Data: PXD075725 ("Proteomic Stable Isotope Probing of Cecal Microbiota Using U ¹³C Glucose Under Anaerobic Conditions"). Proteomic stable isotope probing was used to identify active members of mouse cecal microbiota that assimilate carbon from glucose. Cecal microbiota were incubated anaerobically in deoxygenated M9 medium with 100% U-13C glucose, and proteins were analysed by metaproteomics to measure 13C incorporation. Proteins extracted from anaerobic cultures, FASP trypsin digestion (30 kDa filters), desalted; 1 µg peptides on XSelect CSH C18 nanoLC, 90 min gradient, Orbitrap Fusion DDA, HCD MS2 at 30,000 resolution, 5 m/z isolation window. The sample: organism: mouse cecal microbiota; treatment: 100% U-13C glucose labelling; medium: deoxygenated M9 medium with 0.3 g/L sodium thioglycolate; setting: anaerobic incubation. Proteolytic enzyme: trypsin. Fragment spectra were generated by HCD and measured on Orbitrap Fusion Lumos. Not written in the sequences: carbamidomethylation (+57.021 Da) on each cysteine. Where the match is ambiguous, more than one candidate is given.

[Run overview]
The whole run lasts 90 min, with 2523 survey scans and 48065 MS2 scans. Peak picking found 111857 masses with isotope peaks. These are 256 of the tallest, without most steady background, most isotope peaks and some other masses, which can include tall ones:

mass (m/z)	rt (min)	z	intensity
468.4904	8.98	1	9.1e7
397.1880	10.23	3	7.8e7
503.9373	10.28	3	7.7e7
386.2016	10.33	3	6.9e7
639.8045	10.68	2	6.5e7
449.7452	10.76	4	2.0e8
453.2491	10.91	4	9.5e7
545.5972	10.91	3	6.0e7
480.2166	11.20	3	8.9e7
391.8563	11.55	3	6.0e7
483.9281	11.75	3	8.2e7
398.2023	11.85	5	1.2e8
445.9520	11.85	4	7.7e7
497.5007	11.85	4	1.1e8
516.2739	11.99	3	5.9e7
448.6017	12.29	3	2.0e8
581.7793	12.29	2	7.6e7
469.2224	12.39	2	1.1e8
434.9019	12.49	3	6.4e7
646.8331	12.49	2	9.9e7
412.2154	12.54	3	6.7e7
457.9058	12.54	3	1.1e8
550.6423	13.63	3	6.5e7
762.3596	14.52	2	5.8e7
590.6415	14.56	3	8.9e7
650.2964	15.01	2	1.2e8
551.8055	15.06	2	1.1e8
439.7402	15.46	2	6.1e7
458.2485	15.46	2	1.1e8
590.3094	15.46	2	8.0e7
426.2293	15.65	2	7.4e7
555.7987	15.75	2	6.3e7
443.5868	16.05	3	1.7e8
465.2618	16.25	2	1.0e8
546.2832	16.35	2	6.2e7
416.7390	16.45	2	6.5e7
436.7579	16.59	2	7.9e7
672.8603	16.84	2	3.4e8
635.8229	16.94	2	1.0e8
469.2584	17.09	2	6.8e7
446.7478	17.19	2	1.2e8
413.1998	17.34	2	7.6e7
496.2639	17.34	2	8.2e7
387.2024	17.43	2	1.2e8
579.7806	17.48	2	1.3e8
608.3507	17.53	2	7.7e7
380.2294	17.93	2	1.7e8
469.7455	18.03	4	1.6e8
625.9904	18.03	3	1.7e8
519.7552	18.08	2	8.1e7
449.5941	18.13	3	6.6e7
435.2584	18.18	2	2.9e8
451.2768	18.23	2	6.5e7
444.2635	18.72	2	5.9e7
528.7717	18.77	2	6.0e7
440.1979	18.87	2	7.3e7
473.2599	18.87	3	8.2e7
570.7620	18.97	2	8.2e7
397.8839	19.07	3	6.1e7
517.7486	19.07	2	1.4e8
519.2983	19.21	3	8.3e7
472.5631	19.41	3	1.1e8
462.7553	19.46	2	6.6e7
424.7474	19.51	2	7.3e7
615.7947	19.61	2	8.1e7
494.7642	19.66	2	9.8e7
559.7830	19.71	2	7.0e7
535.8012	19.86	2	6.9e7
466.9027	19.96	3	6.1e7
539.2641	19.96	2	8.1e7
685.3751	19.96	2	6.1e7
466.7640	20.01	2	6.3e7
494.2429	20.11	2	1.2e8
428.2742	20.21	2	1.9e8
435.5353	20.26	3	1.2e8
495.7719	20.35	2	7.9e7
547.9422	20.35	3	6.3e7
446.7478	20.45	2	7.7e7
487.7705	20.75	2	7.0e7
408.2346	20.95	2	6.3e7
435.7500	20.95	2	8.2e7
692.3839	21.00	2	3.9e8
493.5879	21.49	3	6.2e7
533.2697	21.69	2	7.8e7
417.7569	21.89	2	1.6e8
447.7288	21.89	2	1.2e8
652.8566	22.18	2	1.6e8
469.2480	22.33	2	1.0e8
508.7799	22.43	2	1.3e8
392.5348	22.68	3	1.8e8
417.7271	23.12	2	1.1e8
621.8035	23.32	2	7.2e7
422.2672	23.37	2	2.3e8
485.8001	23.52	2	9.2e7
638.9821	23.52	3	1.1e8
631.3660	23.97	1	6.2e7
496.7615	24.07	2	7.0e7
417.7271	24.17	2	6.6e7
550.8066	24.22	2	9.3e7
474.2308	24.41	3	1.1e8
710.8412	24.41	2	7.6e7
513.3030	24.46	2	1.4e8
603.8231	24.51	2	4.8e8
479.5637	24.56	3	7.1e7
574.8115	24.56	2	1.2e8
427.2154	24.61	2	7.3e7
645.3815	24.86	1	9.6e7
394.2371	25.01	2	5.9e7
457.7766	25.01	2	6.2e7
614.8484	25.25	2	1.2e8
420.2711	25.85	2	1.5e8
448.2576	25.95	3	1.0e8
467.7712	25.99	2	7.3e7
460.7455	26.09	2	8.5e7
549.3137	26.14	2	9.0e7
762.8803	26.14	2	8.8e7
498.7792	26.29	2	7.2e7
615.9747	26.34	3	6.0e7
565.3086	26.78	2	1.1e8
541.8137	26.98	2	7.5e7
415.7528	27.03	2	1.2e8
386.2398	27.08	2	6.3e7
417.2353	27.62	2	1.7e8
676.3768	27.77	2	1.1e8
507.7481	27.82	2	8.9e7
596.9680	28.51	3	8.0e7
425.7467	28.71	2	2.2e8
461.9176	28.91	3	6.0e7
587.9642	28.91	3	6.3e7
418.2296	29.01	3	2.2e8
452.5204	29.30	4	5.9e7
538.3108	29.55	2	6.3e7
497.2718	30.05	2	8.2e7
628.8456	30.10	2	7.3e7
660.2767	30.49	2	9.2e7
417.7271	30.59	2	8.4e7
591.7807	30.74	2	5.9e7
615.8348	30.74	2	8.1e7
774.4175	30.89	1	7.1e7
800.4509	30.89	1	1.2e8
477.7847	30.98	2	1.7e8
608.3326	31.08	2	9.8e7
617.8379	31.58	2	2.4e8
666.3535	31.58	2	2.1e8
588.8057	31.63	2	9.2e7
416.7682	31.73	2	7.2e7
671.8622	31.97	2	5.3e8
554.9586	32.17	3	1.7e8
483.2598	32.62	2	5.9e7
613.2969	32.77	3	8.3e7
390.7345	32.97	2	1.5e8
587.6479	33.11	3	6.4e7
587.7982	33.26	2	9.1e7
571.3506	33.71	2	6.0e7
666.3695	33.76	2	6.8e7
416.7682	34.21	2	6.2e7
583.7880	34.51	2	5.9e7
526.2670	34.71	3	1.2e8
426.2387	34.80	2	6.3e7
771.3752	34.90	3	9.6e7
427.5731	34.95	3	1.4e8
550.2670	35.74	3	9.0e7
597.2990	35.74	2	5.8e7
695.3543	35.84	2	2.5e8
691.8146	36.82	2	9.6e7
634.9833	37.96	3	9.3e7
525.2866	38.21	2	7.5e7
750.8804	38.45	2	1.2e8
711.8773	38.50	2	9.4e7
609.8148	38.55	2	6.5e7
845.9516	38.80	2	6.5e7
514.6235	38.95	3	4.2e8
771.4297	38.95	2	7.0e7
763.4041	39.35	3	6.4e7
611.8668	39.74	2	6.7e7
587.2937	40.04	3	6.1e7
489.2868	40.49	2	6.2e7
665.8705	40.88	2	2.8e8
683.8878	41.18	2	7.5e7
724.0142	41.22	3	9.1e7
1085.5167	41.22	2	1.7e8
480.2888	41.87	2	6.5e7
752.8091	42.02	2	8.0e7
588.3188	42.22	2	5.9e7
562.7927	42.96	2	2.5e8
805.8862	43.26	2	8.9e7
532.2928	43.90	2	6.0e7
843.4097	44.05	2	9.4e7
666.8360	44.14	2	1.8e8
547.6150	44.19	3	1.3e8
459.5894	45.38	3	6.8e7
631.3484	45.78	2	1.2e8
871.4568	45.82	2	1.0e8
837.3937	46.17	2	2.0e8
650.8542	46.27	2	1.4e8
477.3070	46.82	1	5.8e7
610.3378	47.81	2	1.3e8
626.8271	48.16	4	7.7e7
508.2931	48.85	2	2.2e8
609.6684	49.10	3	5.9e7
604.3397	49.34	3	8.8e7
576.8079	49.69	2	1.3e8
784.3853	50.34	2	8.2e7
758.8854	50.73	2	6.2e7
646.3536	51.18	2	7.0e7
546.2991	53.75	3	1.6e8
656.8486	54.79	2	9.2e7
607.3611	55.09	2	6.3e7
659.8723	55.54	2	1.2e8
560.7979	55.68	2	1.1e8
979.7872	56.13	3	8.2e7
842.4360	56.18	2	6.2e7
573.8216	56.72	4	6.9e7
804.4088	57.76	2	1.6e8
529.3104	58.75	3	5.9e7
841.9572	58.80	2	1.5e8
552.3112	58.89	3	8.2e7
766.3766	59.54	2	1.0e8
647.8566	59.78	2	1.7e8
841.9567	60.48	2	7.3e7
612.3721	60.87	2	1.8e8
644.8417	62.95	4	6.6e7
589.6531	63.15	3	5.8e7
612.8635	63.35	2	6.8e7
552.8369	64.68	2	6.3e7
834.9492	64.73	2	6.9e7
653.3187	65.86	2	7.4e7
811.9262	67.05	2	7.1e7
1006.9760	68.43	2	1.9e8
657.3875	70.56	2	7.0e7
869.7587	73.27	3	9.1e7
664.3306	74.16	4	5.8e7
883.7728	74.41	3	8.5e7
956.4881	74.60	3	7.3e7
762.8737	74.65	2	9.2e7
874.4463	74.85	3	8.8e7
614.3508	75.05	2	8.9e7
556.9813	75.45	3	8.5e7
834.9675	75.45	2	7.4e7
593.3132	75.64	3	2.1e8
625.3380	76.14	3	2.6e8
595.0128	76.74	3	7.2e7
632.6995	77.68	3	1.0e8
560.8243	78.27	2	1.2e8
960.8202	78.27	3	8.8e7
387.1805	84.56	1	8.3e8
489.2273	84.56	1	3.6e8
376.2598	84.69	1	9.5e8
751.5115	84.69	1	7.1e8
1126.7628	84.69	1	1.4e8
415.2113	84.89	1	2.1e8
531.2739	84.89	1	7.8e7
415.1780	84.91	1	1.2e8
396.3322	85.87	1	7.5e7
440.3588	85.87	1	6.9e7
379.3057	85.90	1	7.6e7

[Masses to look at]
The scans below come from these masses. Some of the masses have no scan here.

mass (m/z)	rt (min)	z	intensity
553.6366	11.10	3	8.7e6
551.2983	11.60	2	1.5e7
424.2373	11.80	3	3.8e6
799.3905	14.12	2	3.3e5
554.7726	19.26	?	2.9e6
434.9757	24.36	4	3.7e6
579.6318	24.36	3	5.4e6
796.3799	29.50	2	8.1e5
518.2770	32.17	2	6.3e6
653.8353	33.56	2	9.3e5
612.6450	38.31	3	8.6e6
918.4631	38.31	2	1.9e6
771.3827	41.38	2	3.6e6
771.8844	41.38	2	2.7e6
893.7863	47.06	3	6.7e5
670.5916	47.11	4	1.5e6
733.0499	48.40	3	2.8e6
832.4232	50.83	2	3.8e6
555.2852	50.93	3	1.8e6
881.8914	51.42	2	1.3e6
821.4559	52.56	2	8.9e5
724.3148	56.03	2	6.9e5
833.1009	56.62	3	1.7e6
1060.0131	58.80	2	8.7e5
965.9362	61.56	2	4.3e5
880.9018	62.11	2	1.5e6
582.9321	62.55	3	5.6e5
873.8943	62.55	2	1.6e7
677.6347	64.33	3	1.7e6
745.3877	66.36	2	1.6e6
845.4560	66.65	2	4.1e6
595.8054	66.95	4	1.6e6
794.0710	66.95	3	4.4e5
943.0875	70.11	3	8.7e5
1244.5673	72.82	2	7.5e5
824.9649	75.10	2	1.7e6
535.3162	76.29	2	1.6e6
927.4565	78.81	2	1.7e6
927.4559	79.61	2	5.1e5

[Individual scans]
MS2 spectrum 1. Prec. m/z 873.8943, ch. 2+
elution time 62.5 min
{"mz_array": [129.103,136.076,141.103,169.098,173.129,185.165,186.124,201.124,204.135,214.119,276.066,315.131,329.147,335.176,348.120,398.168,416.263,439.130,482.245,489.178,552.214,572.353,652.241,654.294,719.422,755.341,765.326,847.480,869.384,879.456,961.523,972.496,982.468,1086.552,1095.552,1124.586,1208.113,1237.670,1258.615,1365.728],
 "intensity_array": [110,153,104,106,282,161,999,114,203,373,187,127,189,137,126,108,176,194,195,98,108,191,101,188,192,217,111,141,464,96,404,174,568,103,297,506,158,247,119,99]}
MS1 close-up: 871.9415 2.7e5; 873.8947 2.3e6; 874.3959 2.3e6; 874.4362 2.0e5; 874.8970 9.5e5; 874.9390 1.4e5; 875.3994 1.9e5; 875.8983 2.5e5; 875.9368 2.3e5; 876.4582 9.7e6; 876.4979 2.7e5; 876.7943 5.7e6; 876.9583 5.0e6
Candidate: NVDCYIINTGDFMGK
Assignment confidence: near certain
Peak assignments:
* 129.103 = y1-H2O
* 136.076 = Y immonium
* 186.124 = a2
* 204.135 = y2
* 214.119 = b2
* 276.066 = internal-DC
* 329.147 = b3
* 335.176 = y3
* 439.130 = internal-DCY
* 482.245 = y4
* 489.178 = b4
* 552.214 = internal-DCYI
* 652.241 = b5
* 654.294 = y6
* 755.341 = y7
* 765.326 = b6
* 869.384 = y8
* 982.468 = y9
* 1095.552 = y10
* 1258.615 = y11

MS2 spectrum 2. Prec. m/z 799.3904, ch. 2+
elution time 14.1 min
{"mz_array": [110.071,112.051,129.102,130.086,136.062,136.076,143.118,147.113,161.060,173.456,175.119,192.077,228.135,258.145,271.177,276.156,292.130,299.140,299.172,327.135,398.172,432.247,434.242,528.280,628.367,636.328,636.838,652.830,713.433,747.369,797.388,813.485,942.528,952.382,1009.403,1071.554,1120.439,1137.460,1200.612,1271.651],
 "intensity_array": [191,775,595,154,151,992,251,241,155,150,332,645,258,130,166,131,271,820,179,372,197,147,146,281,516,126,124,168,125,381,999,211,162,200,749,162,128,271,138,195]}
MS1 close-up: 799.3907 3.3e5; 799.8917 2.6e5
Candidate: FYSEEEGKPVGIDK
Assignment confidence: likely
Peak assignments:
* 129.102 = y1-H2O
* 130.086 = y1-NH3
* 136.076 = Y immonium
* 147.113 = y1
* 398.172 = b3
* 432.247 = y4
* 628.367 = y6
* 813.485 = y8
* 942.528 = y9
* 1200.612 = y11

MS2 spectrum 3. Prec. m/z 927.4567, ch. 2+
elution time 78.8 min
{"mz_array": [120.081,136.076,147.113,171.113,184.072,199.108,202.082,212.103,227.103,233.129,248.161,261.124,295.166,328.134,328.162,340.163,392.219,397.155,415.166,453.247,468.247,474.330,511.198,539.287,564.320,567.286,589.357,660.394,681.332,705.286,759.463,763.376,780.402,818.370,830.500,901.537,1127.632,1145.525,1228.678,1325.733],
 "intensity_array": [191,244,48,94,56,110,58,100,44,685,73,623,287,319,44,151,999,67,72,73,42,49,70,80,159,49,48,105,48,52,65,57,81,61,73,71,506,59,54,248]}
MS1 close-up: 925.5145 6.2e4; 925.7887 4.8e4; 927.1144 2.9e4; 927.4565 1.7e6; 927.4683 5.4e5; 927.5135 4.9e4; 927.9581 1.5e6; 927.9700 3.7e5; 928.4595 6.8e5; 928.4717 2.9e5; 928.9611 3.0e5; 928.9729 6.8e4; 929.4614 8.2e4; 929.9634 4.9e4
Candidate: SDYPNQINNVIGFPYI
Assignment confidence: very likely
Next best: SDYPNQINNVLGFPYI, long shot
Leucine and isoleucine cannot be told apart here.
Peak assignments under the best match:
* 120.081 = F immonium
* 136.076 = Y immonium
* 295.166 = y2
* 328.162 = internal-NNV
* 340.163 = internal-PNQ
* 392.219 = y3
* 453.247 = internal-PNQI
* 539.287 = y4
* 567.286 = internal-PNQIN
* 681.332 = internal-PNQINN
* 705.286 = b6
* 818.370 = b7
* 1145.525 = b10

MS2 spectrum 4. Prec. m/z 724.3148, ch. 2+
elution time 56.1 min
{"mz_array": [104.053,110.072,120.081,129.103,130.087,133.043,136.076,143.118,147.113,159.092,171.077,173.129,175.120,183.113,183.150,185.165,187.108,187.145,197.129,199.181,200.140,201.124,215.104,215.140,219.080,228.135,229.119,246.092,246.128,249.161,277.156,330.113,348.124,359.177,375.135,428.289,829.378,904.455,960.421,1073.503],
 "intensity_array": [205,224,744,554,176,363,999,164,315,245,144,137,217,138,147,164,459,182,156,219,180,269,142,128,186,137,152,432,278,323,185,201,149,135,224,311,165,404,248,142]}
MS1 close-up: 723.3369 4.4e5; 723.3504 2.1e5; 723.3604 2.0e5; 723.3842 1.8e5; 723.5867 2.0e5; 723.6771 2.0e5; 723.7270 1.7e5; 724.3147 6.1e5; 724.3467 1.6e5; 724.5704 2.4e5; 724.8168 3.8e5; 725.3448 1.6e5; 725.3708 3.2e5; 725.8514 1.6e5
Candidate: DVCLMDQEYFK
Assignment confidence: near certain
Peak assignments:
* 104.053 = M immonium
* 120.081 = F immonium
* 129.103 = y1-H2O
* 130.087 = y1-NH3
* 133.043 = C(cam) immonium
* 136.076 = Y immonium
* 147.113 = y1
* 187.108 = a2
* 215.104 = b2
* 277.156 = y2-NH3
* 375.135 = b3
* 829.378 = y6
* 960.421 = y7
* 1073.503 = y8

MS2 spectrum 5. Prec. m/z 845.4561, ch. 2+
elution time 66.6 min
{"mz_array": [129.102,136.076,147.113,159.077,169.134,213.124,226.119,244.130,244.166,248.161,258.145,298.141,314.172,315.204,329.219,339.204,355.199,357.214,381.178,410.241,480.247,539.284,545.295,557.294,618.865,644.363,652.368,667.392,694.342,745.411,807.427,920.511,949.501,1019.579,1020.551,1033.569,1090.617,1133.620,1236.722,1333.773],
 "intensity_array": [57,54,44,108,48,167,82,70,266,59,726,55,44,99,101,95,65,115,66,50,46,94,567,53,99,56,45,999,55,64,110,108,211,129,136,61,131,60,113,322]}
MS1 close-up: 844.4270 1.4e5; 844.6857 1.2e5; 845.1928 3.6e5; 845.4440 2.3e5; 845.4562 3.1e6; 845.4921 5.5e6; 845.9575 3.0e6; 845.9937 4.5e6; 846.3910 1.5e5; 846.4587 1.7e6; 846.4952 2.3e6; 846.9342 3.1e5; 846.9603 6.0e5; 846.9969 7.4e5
Candidate: no peptide assigned
A peptide near this m/z would explain some peaks: TGVVPPADVDVILVAPK [z=2] - y1 147.113, b2 159.077, y2 244.166, b3 258.145, y3 315.204, b4 357.214, y12 1236.722, y13 1333.773

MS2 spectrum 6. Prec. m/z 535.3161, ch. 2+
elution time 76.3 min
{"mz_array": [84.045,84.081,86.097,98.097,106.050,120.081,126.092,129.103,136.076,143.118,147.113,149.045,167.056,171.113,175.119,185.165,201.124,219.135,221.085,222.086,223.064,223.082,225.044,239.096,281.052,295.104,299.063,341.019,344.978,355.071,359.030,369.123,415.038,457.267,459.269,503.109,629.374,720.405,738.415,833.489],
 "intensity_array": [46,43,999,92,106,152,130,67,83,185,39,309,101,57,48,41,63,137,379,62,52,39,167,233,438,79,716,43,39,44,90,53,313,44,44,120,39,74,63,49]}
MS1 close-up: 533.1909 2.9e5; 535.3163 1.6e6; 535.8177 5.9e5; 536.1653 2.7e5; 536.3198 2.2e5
Candidate: RPLEELIIS
Assignment confidence: toss-up
Peak assignments:
* 84.045 = E-H2O immonium
* 86.097 = L/I immonium
* 106.050 = y1
* 201.124 = y2-H2O
* 219.135 = y2
* 720.405 = b6-H2O
* 738.415 = b6
* 833.489 = b7-H2O

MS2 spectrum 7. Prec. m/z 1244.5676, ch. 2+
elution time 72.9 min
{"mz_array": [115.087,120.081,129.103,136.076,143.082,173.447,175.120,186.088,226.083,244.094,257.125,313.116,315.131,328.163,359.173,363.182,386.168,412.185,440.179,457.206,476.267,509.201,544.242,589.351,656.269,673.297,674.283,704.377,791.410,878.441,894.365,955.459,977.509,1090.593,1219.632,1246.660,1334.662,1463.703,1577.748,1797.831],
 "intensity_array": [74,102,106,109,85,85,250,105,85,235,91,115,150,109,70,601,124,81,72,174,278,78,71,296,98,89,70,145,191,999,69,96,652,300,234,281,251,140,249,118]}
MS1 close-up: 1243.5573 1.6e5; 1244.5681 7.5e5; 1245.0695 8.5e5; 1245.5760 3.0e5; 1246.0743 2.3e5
Candidate: no reliable match

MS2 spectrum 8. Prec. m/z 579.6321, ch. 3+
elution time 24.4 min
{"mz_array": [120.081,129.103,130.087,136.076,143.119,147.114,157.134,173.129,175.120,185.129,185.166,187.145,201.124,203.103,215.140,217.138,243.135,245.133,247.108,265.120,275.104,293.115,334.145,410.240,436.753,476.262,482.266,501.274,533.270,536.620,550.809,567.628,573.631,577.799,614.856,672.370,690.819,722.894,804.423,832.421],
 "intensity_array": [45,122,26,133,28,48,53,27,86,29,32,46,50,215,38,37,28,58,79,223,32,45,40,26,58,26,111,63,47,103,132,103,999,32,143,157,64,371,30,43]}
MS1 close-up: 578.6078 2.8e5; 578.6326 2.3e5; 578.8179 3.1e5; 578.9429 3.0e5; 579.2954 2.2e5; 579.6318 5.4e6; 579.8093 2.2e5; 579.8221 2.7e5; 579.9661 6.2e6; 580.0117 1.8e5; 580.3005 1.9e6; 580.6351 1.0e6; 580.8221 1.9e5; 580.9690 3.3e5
Candidate: EYTDKVEAIREVER
Assignment confidence: near certain
Peak assignments:
* 136.076 = Y immonium
* 157.134 = internal-AI-CO
* 175.120 = y1
* 185.129 = internal-AI
* 265.120 = a2
* 275.104 = b2-H2O
* 293.115 = b2
* 436.753 = y7^2+
* 482.266 = y12^3+
* 501.274 = y8^2+
* 536.620 = y13^3+
* 550.809 = y9^2+
* 573.631 = parent-H2O^3+
* 614.856 = y10^2+
* 672.370 = y11^2+
* 722.894 = y12^2+
* 804.423 = y13^2+

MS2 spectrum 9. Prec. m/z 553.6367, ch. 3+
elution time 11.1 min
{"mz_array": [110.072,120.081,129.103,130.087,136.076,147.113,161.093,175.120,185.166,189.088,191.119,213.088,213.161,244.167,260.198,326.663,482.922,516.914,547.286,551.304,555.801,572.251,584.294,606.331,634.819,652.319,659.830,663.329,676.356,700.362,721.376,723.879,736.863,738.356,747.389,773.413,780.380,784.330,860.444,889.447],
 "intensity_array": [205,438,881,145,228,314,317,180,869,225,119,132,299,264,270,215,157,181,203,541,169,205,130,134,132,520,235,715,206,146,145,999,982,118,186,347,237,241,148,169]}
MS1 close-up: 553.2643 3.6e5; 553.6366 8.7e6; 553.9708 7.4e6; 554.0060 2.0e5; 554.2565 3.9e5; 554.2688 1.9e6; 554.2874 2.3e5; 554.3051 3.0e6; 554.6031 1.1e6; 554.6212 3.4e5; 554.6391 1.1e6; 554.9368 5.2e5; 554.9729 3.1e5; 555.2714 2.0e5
Candidate: IVKEQADKASAEELK
Assignment confidence: near certain
Peak assignments:
* 129.103 = y1-H2O
* 130.087 = y1-NH3
* 147.113 = y1
* 185.166 = a2
* 213.161 = b2
* 260.198 = y2
* 482.922 = y13^3+
* 659.830 = y12^2+
* 676.356 = y6
* 700.362 = b13^2+
* 723.879 = y13^2+
* 747.389 = y7
* 773.413 = y14^2+

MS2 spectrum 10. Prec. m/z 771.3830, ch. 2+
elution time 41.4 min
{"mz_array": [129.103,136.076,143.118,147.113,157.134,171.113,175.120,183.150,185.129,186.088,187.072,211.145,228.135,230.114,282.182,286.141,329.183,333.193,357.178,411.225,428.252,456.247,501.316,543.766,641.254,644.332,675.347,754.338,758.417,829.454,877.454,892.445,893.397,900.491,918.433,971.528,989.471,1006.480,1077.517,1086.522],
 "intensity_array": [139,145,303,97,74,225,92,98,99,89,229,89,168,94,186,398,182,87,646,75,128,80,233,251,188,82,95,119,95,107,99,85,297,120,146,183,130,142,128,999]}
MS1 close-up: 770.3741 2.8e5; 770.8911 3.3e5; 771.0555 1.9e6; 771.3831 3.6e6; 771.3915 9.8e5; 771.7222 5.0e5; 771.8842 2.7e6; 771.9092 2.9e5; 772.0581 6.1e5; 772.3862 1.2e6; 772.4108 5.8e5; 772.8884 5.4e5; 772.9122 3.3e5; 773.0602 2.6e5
Candidate: AVGEVPAGADNDIWK
Assignment confidence: near certain
Peak assignments:
* 129.103 = y1-H2O
* 143.118 = a2
* 147.113 = y1
* 171.113 = b2
* 187.072 = internal-GE
* 228.135 = b3
* 286.141 = internal-VGE
* 329.183 = a4
* 333.193 = y2
* 357.178 = b4
* 428.252 = a5
* 456.247 = b5
* 543.766 = y10^2+
* 675.347 = y5
* 918.433 = y8
* 989.471 = y9
* 1086.522 = y10

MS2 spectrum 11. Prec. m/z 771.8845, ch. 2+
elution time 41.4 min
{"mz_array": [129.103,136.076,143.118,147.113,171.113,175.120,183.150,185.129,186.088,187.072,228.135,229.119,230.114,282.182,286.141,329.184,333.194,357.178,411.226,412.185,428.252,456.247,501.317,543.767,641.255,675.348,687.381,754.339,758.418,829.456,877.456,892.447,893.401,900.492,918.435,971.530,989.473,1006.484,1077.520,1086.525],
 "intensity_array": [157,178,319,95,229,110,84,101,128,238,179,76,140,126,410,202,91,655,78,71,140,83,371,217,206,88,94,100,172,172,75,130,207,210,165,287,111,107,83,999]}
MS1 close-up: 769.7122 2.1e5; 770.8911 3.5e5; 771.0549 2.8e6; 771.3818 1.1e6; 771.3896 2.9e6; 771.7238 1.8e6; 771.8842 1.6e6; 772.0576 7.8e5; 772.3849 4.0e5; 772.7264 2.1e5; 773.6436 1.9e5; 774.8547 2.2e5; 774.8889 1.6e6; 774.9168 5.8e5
Candidate: AVGEVPAGADNDIWK via the M+1 peak
Assignment confidence: near certain
Peak assignments:
* 129.103 = y1-H2O
* 143.118 = a2
* 147.113 = y1
* 171.113 = b2
* 187.072 = internal-GE
* 228.135 = b3
* 229.119 = internal-EV
* 286.141 = internal-VGE
* 329.184 = a4
* 333.194 = y2
* 357.178 = b4
* 412.185 = internal-PAGAD
* 428.252 = a5
* 456.247 = b5
* 543.767 = y10^2+
* 675.348 = y5
* 918.435 = y8
* 989.473 = y9
* 1086.525 = y10

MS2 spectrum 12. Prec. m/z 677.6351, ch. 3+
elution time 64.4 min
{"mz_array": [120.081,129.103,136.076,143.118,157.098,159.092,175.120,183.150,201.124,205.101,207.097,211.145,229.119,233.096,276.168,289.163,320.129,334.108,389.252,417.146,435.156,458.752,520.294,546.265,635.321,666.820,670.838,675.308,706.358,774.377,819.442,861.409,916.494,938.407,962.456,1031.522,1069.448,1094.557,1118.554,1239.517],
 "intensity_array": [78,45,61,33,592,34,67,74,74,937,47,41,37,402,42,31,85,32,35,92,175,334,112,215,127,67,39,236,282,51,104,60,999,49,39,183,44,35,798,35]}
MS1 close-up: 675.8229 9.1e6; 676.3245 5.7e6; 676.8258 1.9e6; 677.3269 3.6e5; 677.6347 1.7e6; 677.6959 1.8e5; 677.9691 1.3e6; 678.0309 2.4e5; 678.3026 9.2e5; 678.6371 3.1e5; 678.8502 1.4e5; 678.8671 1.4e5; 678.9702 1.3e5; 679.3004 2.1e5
Candidate: SSDVMRDFMTSVEGAENR
Assignment confidence: very likely
Peak assignments:
* 120.081 = F immonium
* 175.120 = y1
* 289.163 = y2
* 546.265 = y5
* 675.308 = y6
* 774.377 = y7
* 861.409 = y8
* 938.407 = b8
* 962.456 = y9
* 1069.448 = b9
* 1239.517 = b11-H2O

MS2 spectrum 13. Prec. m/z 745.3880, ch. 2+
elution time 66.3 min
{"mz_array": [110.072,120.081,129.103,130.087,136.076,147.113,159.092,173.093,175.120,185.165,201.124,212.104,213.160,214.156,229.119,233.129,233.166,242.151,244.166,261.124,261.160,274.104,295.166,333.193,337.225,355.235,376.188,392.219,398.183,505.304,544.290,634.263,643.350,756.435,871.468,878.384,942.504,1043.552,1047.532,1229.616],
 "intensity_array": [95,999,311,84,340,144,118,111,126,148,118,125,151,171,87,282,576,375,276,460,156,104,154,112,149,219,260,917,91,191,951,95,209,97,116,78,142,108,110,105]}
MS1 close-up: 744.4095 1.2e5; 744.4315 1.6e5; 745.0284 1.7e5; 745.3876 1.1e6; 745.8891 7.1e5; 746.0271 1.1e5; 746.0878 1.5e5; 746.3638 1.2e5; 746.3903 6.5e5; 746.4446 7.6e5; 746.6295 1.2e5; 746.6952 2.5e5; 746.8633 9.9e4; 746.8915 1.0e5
Candidate: FLDATADIVPNWK
Assignment confidence: near certain
Peak assignments:
* 120.081 = F immonium
* 129.103 = y1-H2O
* 130.087 = y1-NH3
* 147.113 = y1
* 159.092 = W immonium
* 173.093 = internal-AT
* 185.165 = internal-IV-CO
* 201.124 = internal-LD-CO
* 212.104 = internal-PN
* 213.160 = internal-IV
* 229.119 = internal-LD
* 233.166 = a2
* 261.160 = b2
* 333.193 = y2
* 376.188 = b3
* 398.183 = internal-PNW
* 544.290 = y4
* 643.350 = y5
* 756.435 = y6
* 871.468 = y7
* 942.504 = y8
* 1043.552 = b10
* 1229.616 = y11

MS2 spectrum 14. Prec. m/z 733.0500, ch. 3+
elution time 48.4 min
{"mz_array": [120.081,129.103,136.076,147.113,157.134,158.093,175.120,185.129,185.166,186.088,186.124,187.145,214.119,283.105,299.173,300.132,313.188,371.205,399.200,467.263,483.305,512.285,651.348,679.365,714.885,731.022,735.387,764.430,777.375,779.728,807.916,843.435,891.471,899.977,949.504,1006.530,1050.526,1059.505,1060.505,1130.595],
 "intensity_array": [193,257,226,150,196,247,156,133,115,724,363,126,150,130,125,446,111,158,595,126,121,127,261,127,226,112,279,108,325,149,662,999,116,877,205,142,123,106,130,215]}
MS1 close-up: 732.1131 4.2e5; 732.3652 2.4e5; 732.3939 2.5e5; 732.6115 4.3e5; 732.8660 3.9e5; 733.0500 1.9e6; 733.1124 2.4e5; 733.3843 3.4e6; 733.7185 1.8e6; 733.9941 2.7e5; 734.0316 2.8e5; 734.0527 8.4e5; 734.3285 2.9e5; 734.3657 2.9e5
Candidate: NANVIAGEAGGITQHIGAYNVK
Assignment confidence: near certain
Peak assignments:
* 129.103 = y1-H2O
* 136.076 = Y immonium
* 147.113 = y1
* 157.134 = internal-IA-CO
* 158.093 = a2
* 185.129 = internal-IA
* 186.088 = b2
* 186.124 = internal-NV-CO
* 214.119 = internal-NV
* 283.105 = b3-NH3
* 299.173 = internal-AGGI
* 300.132 = b3
* 371.205 = a4
* 399.200 = b4
* 512.285 = b5
* 651.348 = y6
* 679.365 = y13^2+
* 714.885 = y14^2+
* 764.430 = y7
* 807.916 = y16^2+
* 843.435 = y17^2+
* 891.471 = y18-NH3^2+
* 899.977 = y18^2+
* 949.504 = y19^2+
* 1006.530 = y20^2+
* 1050.526 = b12-NH3
* 1130.595 = y10

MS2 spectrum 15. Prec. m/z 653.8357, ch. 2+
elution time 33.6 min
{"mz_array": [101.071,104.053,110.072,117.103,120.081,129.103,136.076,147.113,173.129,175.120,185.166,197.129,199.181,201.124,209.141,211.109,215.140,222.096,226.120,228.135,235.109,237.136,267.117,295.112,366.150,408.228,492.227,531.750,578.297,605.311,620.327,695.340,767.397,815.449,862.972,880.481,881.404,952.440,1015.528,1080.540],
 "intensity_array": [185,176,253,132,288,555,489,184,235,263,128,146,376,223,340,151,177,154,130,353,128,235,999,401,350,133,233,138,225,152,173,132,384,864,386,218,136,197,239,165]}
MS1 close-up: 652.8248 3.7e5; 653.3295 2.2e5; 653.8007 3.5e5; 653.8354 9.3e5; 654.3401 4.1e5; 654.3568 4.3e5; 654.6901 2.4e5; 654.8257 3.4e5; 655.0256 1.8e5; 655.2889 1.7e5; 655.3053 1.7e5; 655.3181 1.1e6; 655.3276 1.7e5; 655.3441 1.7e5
Candidate: LIQAADYDIER
Assignment confidence: very likely
Peak assignments:
* 101.071 = Q immonium
* 136.076 = Y immonium
* 175.120 = y1
* 199.181 = a2
* 531.750 = y9-H2O^2+
* 695.340 = y5
* 881.404 = y7
* 952.440 = y8

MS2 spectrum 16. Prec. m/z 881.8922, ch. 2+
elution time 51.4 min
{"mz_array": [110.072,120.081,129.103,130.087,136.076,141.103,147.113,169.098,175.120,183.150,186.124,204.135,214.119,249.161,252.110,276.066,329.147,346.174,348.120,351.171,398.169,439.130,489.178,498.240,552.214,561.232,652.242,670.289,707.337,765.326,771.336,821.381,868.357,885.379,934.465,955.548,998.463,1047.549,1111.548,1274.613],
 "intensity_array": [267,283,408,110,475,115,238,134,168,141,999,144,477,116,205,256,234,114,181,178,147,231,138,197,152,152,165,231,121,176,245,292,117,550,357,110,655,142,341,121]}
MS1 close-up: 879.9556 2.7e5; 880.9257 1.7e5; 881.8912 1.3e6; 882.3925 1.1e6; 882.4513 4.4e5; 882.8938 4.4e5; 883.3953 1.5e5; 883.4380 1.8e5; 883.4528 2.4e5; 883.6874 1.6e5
Relative to scan 1, this peptide measures about 16.00 Da heavier. Shared peaks include scan 1's b2, b3, b4, b5, b6 and y2. Shifted by that mass: scan 1's y3 to 351.171, y4 to 498.240, y6 to 670.289, y7 to 771.336, y8 to 885.379.
Candidate: NVDCYIINTGDFM[Oxidation]GK
Assignment confidence: near certain
Peak assignments:
* 120.081 = F immonium
* 129.103 = y1-H2O
* 130.087 = y1-NH3
* 136.076 = Y immonium
* 147.113 = y1
* 186.124 = a2
* 204.135 = y2
* 214.119 = b2
* 276.066 = internal-DC
* 329.147 = b3
* 351.171 = y3
* 439.130 = internal-DCY
* 489.178 = b4
* 498.240 = y4
* 552.214 = internal-DCYI
* 652.242 = b5
* 670.289 = y6
* 707.337 = y7-CH4SO
* 765.326 = b6
* 771.336 = y7
* 821.381 = y8-CH4SO
* 868.357 = y8-NH3
* 885.379 = y8
* 934.465 = y9-CH4SO
* 998.463 = y9
* 1047.549 = y10-CH4SO
* 1111.548 = y10
* 1274.613 = y11

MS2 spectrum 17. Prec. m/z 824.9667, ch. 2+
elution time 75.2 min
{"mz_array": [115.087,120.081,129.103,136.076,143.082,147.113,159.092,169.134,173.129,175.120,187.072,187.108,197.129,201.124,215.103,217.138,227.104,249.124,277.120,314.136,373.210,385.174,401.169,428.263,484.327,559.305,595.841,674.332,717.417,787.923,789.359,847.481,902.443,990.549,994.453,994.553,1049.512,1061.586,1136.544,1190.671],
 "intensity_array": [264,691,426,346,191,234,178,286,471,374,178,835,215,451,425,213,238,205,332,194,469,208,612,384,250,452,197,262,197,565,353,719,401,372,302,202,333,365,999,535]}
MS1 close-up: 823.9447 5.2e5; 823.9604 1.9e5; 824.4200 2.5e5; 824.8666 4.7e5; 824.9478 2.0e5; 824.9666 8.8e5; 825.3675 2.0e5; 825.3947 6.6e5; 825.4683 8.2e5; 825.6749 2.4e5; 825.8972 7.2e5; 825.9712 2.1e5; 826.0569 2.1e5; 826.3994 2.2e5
Candidate: unidentified

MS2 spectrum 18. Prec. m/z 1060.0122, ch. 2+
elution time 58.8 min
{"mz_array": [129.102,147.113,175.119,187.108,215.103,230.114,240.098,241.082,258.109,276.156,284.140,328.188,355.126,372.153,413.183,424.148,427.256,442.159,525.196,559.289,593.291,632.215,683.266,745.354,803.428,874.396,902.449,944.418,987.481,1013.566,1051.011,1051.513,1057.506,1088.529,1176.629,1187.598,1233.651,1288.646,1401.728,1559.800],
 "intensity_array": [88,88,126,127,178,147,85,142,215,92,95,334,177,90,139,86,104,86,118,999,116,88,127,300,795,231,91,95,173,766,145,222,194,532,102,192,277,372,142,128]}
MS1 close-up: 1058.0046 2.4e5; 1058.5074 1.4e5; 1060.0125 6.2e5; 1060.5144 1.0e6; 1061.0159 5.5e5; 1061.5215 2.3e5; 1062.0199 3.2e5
Candidate: QENSTGTLTVTLEGEPWEK
Assignment confidence: near certain
Peak assignments:
* 129.102 = y1-H2O
* 147.113 = y1
* 230.114 = a2
* 240.098 = b2-H2O
* 241.082 = b2-NH3
* 258.109 = b2
* 276.156 = y2
* 284.140 = internal-PW
* 355.126 = b3-NH3
* 372.153 = b3
* 413.183 = internal-EPW
* 442.159 = b4-NH3
* 559.289 = y4
* 745.354 = y6
* 874.396 = y7
* 987.481 = y8
* 1051.011 = parent-H2O^2+
* 1051.513 = parent-H2O^2+ isotope
* 1088.529 = y9
* 1187.598 = y10
* 1288.646 = y11
* 1401.728 = y12
* 1559.800 = y14

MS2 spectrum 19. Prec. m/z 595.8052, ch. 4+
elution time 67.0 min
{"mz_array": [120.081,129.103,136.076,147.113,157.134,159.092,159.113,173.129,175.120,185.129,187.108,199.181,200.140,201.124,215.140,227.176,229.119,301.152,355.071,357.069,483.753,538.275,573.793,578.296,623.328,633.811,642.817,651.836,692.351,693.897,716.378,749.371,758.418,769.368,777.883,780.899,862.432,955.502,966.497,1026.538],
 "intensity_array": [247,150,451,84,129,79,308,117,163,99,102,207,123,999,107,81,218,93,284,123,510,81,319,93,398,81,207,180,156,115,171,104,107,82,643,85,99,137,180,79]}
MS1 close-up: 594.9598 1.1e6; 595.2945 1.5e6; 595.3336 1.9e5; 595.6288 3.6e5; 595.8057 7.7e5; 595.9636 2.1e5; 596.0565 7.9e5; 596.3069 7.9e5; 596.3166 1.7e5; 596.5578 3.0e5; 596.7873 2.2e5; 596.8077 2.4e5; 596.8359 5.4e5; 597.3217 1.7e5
Candidate: SVNLGSVYESVVAQELQAHGHR
Assignment confidence: very likely
Peak assignments:
* 136.076 = Y immonium
* 159.113 = a2
* 175.120 = y1
* 187.108 = b2
* 301.152 = b3
* 538.275 = y9^2+
* 573.793 = y10^2+
* 623.328 = y11^2+
* 716.378 = y13^2+
* 780.899 = y14^2+
* 862.432 = y15^2+

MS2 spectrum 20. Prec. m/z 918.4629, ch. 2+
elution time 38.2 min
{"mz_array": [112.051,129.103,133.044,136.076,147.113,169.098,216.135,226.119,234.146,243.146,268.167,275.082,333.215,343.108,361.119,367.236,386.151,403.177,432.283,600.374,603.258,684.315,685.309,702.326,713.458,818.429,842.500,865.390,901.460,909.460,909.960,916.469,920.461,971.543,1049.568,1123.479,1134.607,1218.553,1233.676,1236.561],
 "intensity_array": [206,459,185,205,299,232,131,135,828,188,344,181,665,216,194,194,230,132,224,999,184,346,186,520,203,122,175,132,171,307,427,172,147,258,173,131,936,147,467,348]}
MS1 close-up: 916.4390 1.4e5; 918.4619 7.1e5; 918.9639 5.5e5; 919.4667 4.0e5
Candidate: unidentified

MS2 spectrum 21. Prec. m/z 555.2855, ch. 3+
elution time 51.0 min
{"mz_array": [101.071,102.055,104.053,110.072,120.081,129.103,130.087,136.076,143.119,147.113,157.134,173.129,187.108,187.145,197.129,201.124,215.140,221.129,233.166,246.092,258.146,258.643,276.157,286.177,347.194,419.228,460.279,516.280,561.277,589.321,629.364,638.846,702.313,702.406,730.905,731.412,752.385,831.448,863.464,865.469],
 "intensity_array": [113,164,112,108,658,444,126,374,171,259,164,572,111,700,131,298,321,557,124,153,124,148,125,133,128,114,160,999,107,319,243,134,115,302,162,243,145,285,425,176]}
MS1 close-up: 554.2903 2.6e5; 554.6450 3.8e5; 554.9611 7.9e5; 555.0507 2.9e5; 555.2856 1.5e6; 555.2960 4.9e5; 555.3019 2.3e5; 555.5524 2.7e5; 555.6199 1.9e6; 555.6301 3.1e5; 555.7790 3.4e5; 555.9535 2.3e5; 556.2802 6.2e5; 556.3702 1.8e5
Candidate: EKEFEGLEIELAEK
Assignment confidence: near certain
Peak assignments:
* 102.055 = a1
* 120.081 = F immonium
* 129.103 = y1-H2O
* 130.087 = y1-NH3
* 147.113 = y1
* 258.146 = b2
* 276.157 = y2
* 347.194 = y3
* 460.279 = y4
* 589.321 = y5
* 702.313 = b6-H2O
* 702.406 = y6
* 831.448 = y7

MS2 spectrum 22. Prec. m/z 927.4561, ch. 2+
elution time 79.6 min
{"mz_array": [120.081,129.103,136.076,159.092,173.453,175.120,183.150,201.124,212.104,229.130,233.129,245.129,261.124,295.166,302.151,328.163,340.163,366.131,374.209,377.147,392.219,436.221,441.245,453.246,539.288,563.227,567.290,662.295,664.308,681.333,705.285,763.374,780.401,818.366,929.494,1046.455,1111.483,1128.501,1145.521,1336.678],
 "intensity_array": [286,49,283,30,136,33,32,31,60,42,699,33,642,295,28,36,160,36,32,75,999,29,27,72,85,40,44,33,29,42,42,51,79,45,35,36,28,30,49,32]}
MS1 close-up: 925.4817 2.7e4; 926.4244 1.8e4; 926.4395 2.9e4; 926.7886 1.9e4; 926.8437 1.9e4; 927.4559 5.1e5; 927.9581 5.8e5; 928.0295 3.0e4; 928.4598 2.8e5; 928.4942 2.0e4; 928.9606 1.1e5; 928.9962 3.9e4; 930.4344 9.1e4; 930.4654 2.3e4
The same precursor as scan 3. Shared peaks include that scan's b6, b7, b10, y2, y3 and y4.
Candidate: SDYPNQINNVIGFPYI
Assignment confidence: very likely
Next best: SDYPNQINNVLGFPYI, long shot
Leucine and isoleucine cannot be told apart here.
Peak assignments under the best match:
* 120.081 = F immonium
* 136.076 = Y immonium
* 212.104 = internal-PN
* 233.129 = internal-YP-CO
* 245.129 = internal-FP
* 261.124 = internal-YP
* 295.166 = y2
* 302.151 = internal-GFP
* 328.163 = internal-NNV
* 340.163 = internal-PNQ
* 366.131 = b3
* 374.209 = y3-H2O
* 392.219 = y3
* 441.245 = internal-INNV
* 453.246 = internal-PNQI
* 539.288 = y4
* 567.290 = internal-PNQIN
* 681.333 = internal-PNQINN
* 705.285 = b6
* 818.366 = b7
* 1046.455 = b9
* 1128.501 = b10-NH3
* 1145.521 = b10

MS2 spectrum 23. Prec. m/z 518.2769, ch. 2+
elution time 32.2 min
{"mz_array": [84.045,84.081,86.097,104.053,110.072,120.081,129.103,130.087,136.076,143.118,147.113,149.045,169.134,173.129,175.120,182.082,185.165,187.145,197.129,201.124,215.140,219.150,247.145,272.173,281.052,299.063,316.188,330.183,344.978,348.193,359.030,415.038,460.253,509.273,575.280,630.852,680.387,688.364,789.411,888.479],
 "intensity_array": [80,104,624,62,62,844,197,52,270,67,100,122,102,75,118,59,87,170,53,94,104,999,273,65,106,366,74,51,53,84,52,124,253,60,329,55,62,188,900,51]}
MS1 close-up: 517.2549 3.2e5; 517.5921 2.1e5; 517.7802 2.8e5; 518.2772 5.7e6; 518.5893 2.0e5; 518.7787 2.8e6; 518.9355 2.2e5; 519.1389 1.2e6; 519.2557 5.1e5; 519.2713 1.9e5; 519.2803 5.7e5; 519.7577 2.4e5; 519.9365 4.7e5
Candidate: FVTLDGVER
Assignment confidence: near certain
Peak assignments:
* 84.045 = E-H2O immonium
* 86.097 = L/I immonium
* 120.081 = F immonium
* 173.129 = internal-VT-CO
* 175.120 = y1
* 187.145 = internal-TL-CO
* 197.129 = internal-TL-H2O
* 201.124 = internal-VT
* 215.140 = internal-TL
* 219.150 = a2
* 247.145 = b2
* 330.183 = b3-H2O
* 348.193 = b3
* 460.253 = y4
* 509.273 = parent-H2O^2+
* 575.280 = y5
* 688.364 = y6
* 789.411 = y7
* 888.479 = y8

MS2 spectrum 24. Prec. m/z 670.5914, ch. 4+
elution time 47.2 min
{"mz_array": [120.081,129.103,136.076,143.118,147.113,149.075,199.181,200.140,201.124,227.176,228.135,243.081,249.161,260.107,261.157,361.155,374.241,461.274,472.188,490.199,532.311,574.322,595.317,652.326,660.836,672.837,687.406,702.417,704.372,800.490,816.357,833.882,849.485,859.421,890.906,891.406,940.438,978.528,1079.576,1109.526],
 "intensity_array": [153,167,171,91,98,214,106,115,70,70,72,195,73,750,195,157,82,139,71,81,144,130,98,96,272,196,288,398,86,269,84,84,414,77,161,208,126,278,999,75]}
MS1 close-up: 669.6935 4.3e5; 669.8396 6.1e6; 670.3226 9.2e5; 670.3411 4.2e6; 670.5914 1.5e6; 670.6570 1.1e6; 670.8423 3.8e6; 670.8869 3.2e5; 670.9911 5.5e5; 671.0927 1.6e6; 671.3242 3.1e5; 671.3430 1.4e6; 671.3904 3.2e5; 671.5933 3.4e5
Candidate: GKNKPGYTPYLDCGDNVIIINAEK
Assignment confidence: very likely
Peak assignments:
* 129.103 = y1-H2O
* 136.076 = Y immonium
* 147.113 = y1
* 574.322 = y5
* 687.406 = y6
* 800.490 = y7
* 833.882 = b15^2+
* 890.906 = b16^2+
* 891.406 = b16^2+ isotope
* 940.438 = b17^2+
Likely co-fragmented peptide: MQTEFGLASIGGK [z=2] - b2 260.107, y3 261.157, b3 361.155, y4 374.241, y5 461.274, b4 490.199, y6 532.311, y8 702.417, y9 849.485, y10 978.528, y11 1079.576

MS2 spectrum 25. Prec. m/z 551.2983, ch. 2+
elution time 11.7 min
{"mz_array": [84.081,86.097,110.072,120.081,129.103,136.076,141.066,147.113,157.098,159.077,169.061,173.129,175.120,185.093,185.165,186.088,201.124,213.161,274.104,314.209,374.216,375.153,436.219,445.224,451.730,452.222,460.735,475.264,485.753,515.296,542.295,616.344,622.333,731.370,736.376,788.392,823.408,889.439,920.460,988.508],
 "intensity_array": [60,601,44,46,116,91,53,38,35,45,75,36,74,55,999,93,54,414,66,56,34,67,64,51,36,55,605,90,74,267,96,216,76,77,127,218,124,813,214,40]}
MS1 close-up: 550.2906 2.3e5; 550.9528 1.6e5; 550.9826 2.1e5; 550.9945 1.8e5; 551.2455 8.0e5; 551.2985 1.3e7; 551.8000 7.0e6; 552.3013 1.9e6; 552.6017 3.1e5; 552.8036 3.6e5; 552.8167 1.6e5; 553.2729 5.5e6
Candidate: IVTGDTPATAR
Assignment confidence: near certain
Peak assignments:
* 86.097 = L/I immonium
* 141.066 = internal-TG-H2O
* 159.077 = internal-TG
* 173.129 = internal-VT-CO
* 175.120 = y1
* 185.165 = a2
* 201.124 = internal-VT
* 213.161 = b2
* 274.104 = internal-TGD
* 314.209 = b3
* 375.153 = internal-TGDT
* 436.219 = y9-H2O^2+
* 445.224 = y9^2+
* 485.753 = y10-H2O^2+
* 515.296 = y5
* 542.295 = parent-H2O^2+
* 616.344 = y6
* 731.370 = y7
* 788.392 = y8
* 889.439 = y9
* 988.508 = y10

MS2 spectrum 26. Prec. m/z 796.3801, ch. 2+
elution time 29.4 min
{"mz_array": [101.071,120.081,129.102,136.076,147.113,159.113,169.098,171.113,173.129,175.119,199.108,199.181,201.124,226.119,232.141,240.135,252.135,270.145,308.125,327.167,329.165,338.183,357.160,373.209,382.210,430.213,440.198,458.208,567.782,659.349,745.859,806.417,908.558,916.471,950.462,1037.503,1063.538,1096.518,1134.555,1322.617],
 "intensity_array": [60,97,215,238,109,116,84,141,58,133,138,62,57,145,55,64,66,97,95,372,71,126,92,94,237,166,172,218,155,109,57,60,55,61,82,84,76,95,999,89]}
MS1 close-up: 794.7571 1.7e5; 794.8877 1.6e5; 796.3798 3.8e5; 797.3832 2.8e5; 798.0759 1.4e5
Candidate: TPAGMPSGSFGPTTAGR
Assignment confidence: near certain
Peak assignments:
* 120.081 = F immonium
* 169.098 = internal-PA
* 171.113 = a2
* 175.119 = y1
* 199.108 = b2
* 226.119 = internal-PAG
* 232.141 = y2
* 252.135 = b3-H2O
* 270.145 = b3
* 327.167 = b4
* 357.160 = internal-PAGM
* 430.213 = a5
* 440.198 = b5-H2O
* 458.208 = b5
* 567.782 = y12^2+
* 659.349 = y7
* 745.859 = y16^2+
* 806.417 = y8
* 950.462 = y10
* 1037.503 = y11
* 1134.555 = y12
* 1322.617 = y14

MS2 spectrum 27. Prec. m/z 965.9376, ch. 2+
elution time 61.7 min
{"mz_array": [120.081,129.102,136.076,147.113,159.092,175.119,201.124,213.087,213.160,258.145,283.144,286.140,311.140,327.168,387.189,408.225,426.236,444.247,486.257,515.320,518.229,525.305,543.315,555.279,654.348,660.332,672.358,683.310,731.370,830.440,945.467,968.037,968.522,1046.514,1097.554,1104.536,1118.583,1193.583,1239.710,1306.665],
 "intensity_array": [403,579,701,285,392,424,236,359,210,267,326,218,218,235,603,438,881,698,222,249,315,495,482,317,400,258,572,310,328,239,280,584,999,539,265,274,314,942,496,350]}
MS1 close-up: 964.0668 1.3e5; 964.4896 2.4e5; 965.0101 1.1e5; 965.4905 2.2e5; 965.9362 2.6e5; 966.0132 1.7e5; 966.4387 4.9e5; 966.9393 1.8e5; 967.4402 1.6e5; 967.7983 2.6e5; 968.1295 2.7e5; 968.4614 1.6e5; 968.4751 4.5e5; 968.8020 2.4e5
Candidate: GSDDSYIFTDVAGDDVVR
Assignment confidence: very likely
Peak assignments:
* 120.081 = F immonium
* 136.076 = Y immonium
* 175.119 = y1
* 286.140 = internal-DVA
* 387.189 = internal-TDVA
* 660.332 = y6
* 731.370 = y7
* 830.440 = y8
* 945.467 = y9
* 1046.514 = y10
* 1193.583 = y11
* 1306.665 = y12

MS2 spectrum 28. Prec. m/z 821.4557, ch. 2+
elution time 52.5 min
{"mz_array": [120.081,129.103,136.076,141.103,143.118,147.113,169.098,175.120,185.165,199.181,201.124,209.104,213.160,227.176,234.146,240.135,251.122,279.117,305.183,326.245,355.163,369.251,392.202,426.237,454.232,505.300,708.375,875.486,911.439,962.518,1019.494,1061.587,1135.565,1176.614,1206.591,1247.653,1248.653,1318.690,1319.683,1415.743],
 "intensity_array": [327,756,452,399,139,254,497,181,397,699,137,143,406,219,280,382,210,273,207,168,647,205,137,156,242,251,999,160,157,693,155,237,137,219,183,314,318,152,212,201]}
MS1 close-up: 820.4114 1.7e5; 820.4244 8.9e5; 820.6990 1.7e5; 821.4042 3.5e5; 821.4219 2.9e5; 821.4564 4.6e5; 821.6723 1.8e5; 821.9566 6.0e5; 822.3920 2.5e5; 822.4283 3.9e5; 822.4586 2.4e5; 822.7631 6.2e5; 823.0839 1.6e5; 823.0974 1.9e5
Candidate: LIPAADVSEQISLASK
Assignment confidence: near certain
Peak assignments:
* 129.103 = y1-H2O
* 147.113 = y1
* 199.181 = a2
* 227.176 = b2
* 234.146 = y2
* 240.135 = internal-PAA
* 305.183 = y3
* 355.163 = internal-PAAD
* 454.232 = internal-PAADV
* 505.300 = y5
* 708.375 = y14^2+
* 875.486 = y8
* 962.518 = y9
* 1061.587 = y10
* 1176.614 = y11
* 1247.653 = y12
* 1248.653 = y12 isotope
* 1318.690 = y13
* 1319.683 = y13 isotope
* 1415.743 = y14

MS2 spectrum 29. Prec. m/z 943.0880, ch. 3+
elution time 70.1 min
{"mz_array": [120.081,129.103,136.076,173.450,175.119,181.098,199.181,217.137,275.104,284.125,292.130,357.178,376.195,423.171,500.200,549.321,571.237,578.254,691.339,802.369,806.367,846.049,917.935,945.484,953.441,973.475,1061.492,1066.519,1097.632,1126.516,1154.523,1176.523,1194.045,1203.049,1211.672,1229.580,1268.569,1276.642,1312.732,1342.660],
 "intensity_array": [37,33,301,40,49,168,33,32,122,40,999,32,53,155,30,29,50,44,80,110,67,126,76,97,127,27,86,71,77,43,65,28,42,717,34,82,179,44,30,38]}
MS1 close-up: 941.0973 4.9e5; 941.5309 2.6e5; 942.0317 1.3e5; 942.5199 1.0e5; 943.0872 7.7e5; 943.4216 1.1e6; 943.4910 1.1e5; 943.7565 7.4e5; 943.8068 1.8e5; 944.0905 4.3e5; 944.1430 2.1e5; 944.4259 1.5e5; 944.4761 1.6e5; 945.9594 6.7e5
Candidate: YQMPGESEAPEEHLYLFDLSDNSR
Assignment confidence: near certain
Peak assignments:
* 120.081 = F immonium
* 136.076 = Y immonium
* 175.119 = y1
* 275.104 = b2-NH3
* 284.125 = internal-PGE
* 292.130 = b2
* 376.195 = y3
* 423.171 = b3
* 500.200 = internal-PGESE
* 571.237 = internal-PGESEA
* 578.254 = y5
* 691.339 = y6
* 802.369 = y21^3+
* 806.367 = y7
* 846.049 = y22^3+
* 917.935 = y15^2+
* 953.441 = y8
* 1061.492 = y18^2+
* 1066.519 = y9
* 1154.523 = y20^2+
* 1194.045 = y21-H2O^2+
* 1203.049 = y21^2+
* 1229.580 = y10
* 1268.569 = y22^2+
* 1342.660 = y11

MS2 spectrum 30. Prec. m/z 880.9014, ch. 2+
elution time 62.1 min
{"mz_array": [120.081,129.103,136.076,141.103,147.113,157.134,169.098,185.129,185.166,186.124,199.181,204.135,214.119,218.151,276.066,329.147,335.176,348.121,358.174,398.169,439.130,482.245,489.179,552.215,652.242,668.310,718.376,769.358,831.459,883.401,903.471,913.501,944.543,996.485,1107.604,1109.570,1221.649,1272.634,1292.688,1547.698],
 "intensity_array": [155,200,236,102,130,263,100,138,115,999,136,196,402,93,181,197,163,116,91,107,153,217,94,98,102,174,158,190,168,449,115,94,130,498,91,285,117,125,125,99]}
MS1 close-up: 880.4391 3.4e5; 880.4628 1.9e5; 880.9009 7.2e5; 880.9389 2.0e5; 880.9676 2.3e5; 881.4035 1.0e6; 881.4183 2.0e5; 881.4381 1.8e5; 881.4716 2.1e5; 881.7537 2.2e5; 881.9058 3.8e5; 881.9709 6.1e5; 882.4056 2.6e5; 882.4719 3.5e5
Candidate: unassigned

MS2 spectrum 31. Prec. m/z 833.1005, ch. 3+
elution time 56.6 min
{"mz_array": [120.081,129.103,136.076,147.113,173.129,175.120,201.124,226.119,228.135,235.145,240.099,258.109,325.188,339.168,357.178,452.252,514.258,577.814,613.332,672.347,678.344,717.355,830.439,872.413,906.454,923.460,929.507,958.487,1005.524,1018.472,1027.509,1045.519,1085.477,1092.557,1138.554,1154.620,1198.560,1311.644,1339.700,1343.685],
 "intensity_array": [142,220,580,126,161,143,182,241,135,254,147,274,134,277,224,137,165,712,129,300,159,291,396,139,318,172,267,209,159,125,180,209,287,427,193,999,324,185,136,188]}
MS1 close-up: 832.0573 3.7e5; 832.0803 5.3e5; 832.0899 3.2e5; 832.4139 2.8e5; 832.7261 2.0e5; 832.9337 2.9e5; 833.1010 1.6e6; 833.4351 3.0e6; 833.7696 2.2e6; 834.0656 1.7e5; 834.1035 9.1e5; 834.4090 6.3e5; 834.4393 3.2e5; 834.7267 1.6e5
Candidate: TNGIKDSEISINAPQVIDLQADR
Assignment confidence: very likely
Peak assignments:
* 173.129 = internal-IS-CO
* 175.120 = y1
* 201.124 = internal-IS
* 226.119 = internal-PQ
* 228.135 = internal-IN
* 325.188 = internal-PQV
* 357.178 = internal-DLQ
* 514.258 = b10-H2O^2+
* 577.814 = y10^2+
* 613.332 = y11^2+
* 672.347 = b13^2+
* 717.355 = y6
* 830.439 = y7
* 929.507 = y8
* 958.487 = b9
* 1027.509 = b10-H2O
* 1045.519 = b10
* 1154.620 = y10
* 1339.700 = y12
* 1343.685 = b13

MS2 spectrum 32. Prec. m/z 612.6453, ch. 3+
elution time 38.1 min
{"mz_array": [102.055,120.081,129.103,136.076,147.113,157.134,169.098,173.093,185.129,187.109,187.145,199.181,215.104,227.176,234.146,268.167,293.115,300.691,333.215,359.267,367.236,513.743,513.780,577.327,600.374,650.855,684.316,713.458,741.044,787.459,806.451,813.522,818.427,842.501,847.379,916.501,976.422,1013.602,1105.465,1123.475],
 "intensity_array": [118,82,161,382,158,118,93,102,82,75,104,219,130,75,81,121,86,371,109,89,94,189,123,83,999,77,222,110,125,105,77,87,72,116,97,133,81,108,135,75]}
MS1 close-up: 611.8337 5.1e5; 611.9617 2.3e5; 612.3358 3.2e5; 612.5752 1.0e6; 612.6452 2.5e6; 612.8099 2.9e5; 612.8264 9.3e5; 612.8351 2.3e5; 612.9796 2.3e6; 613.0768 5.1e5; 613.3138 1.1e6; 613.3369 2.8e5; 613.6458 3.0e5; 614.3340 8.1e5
Candidate: no peptide assigned

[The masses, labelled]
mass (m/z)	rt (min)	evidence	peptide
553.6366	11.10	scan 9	IVKEQADKASAEELK
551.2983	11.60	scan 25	IVTGDTPATAR
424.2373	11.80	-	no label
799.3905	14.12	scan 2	FYSEEEGKPVGIDK (uncertain)
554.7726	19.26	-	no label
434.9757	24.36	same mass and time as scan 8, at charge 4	EYTDKVEAIREVER
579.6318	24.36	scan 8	EYTDKVEAIREVER
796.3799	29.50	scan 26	TPAGMPSGSFGPTTAGR
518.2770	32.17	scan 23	FVTLDGVER
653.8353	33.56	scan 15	LIQAADYDIER
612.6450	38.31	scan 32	no label
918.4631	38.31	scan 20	no label
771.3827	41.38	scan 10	AVGEVPAGADNDIWK
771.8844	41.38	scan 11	AVGEVPAGADNDIWK via the M+1 peak
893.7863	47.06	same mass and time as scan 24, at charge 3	GKNKPGYTPYLDCGDNVIIINAEK
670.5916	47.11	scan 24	GKNKPGYTPYLDCGDNVIIINAEK
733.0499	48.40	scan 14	NANVIAGEAGGITQHIGAYNVK
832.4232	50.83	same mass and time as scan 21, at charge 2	EKEFEGLEIELAEK
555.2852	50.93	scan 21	EKEFEGLEIELAEK
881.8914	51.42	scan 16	NVDCYIINTGDFM[Oxidation]GK
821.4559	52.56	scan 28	LIPAADVSEQISLASK
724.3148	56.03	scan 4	DVCLMDQEYFK
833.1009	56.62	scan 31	TNGIKDSEISINAPQVIDLQADR
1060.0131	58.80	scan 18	QENSTGTLTVTLEGEPWEK
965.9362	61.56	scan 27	GSDDSYIFTDVAGDDVVR
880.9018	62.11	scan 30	no label
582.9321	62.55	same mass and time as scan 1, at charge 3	NVDCYIINTGDFMGK
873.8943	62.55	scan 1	NVDCYIINTGDFMGK
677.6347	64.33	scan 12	SSDVMRDFMTSVEGAENR
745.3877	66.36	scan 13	FLDATADIVPNWK
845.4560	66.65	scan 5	no label
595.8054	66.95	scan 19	SVNLGSVYESVVAQELQAHGHR
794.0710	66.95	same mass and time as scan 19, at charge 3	SVNLGSVYESVVAQELQAHGHR
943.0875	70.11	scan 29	YQMPGESEAPEEHLYLFDLSDNSR
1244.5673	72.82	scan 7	no label
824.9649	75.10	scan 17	no label
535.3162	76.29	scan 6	RPLEELIIS (uncertain)
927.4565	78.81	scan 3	SDYPNQINNVIGFPYI
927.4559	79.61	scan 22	SDYPNQINNVIGFPYI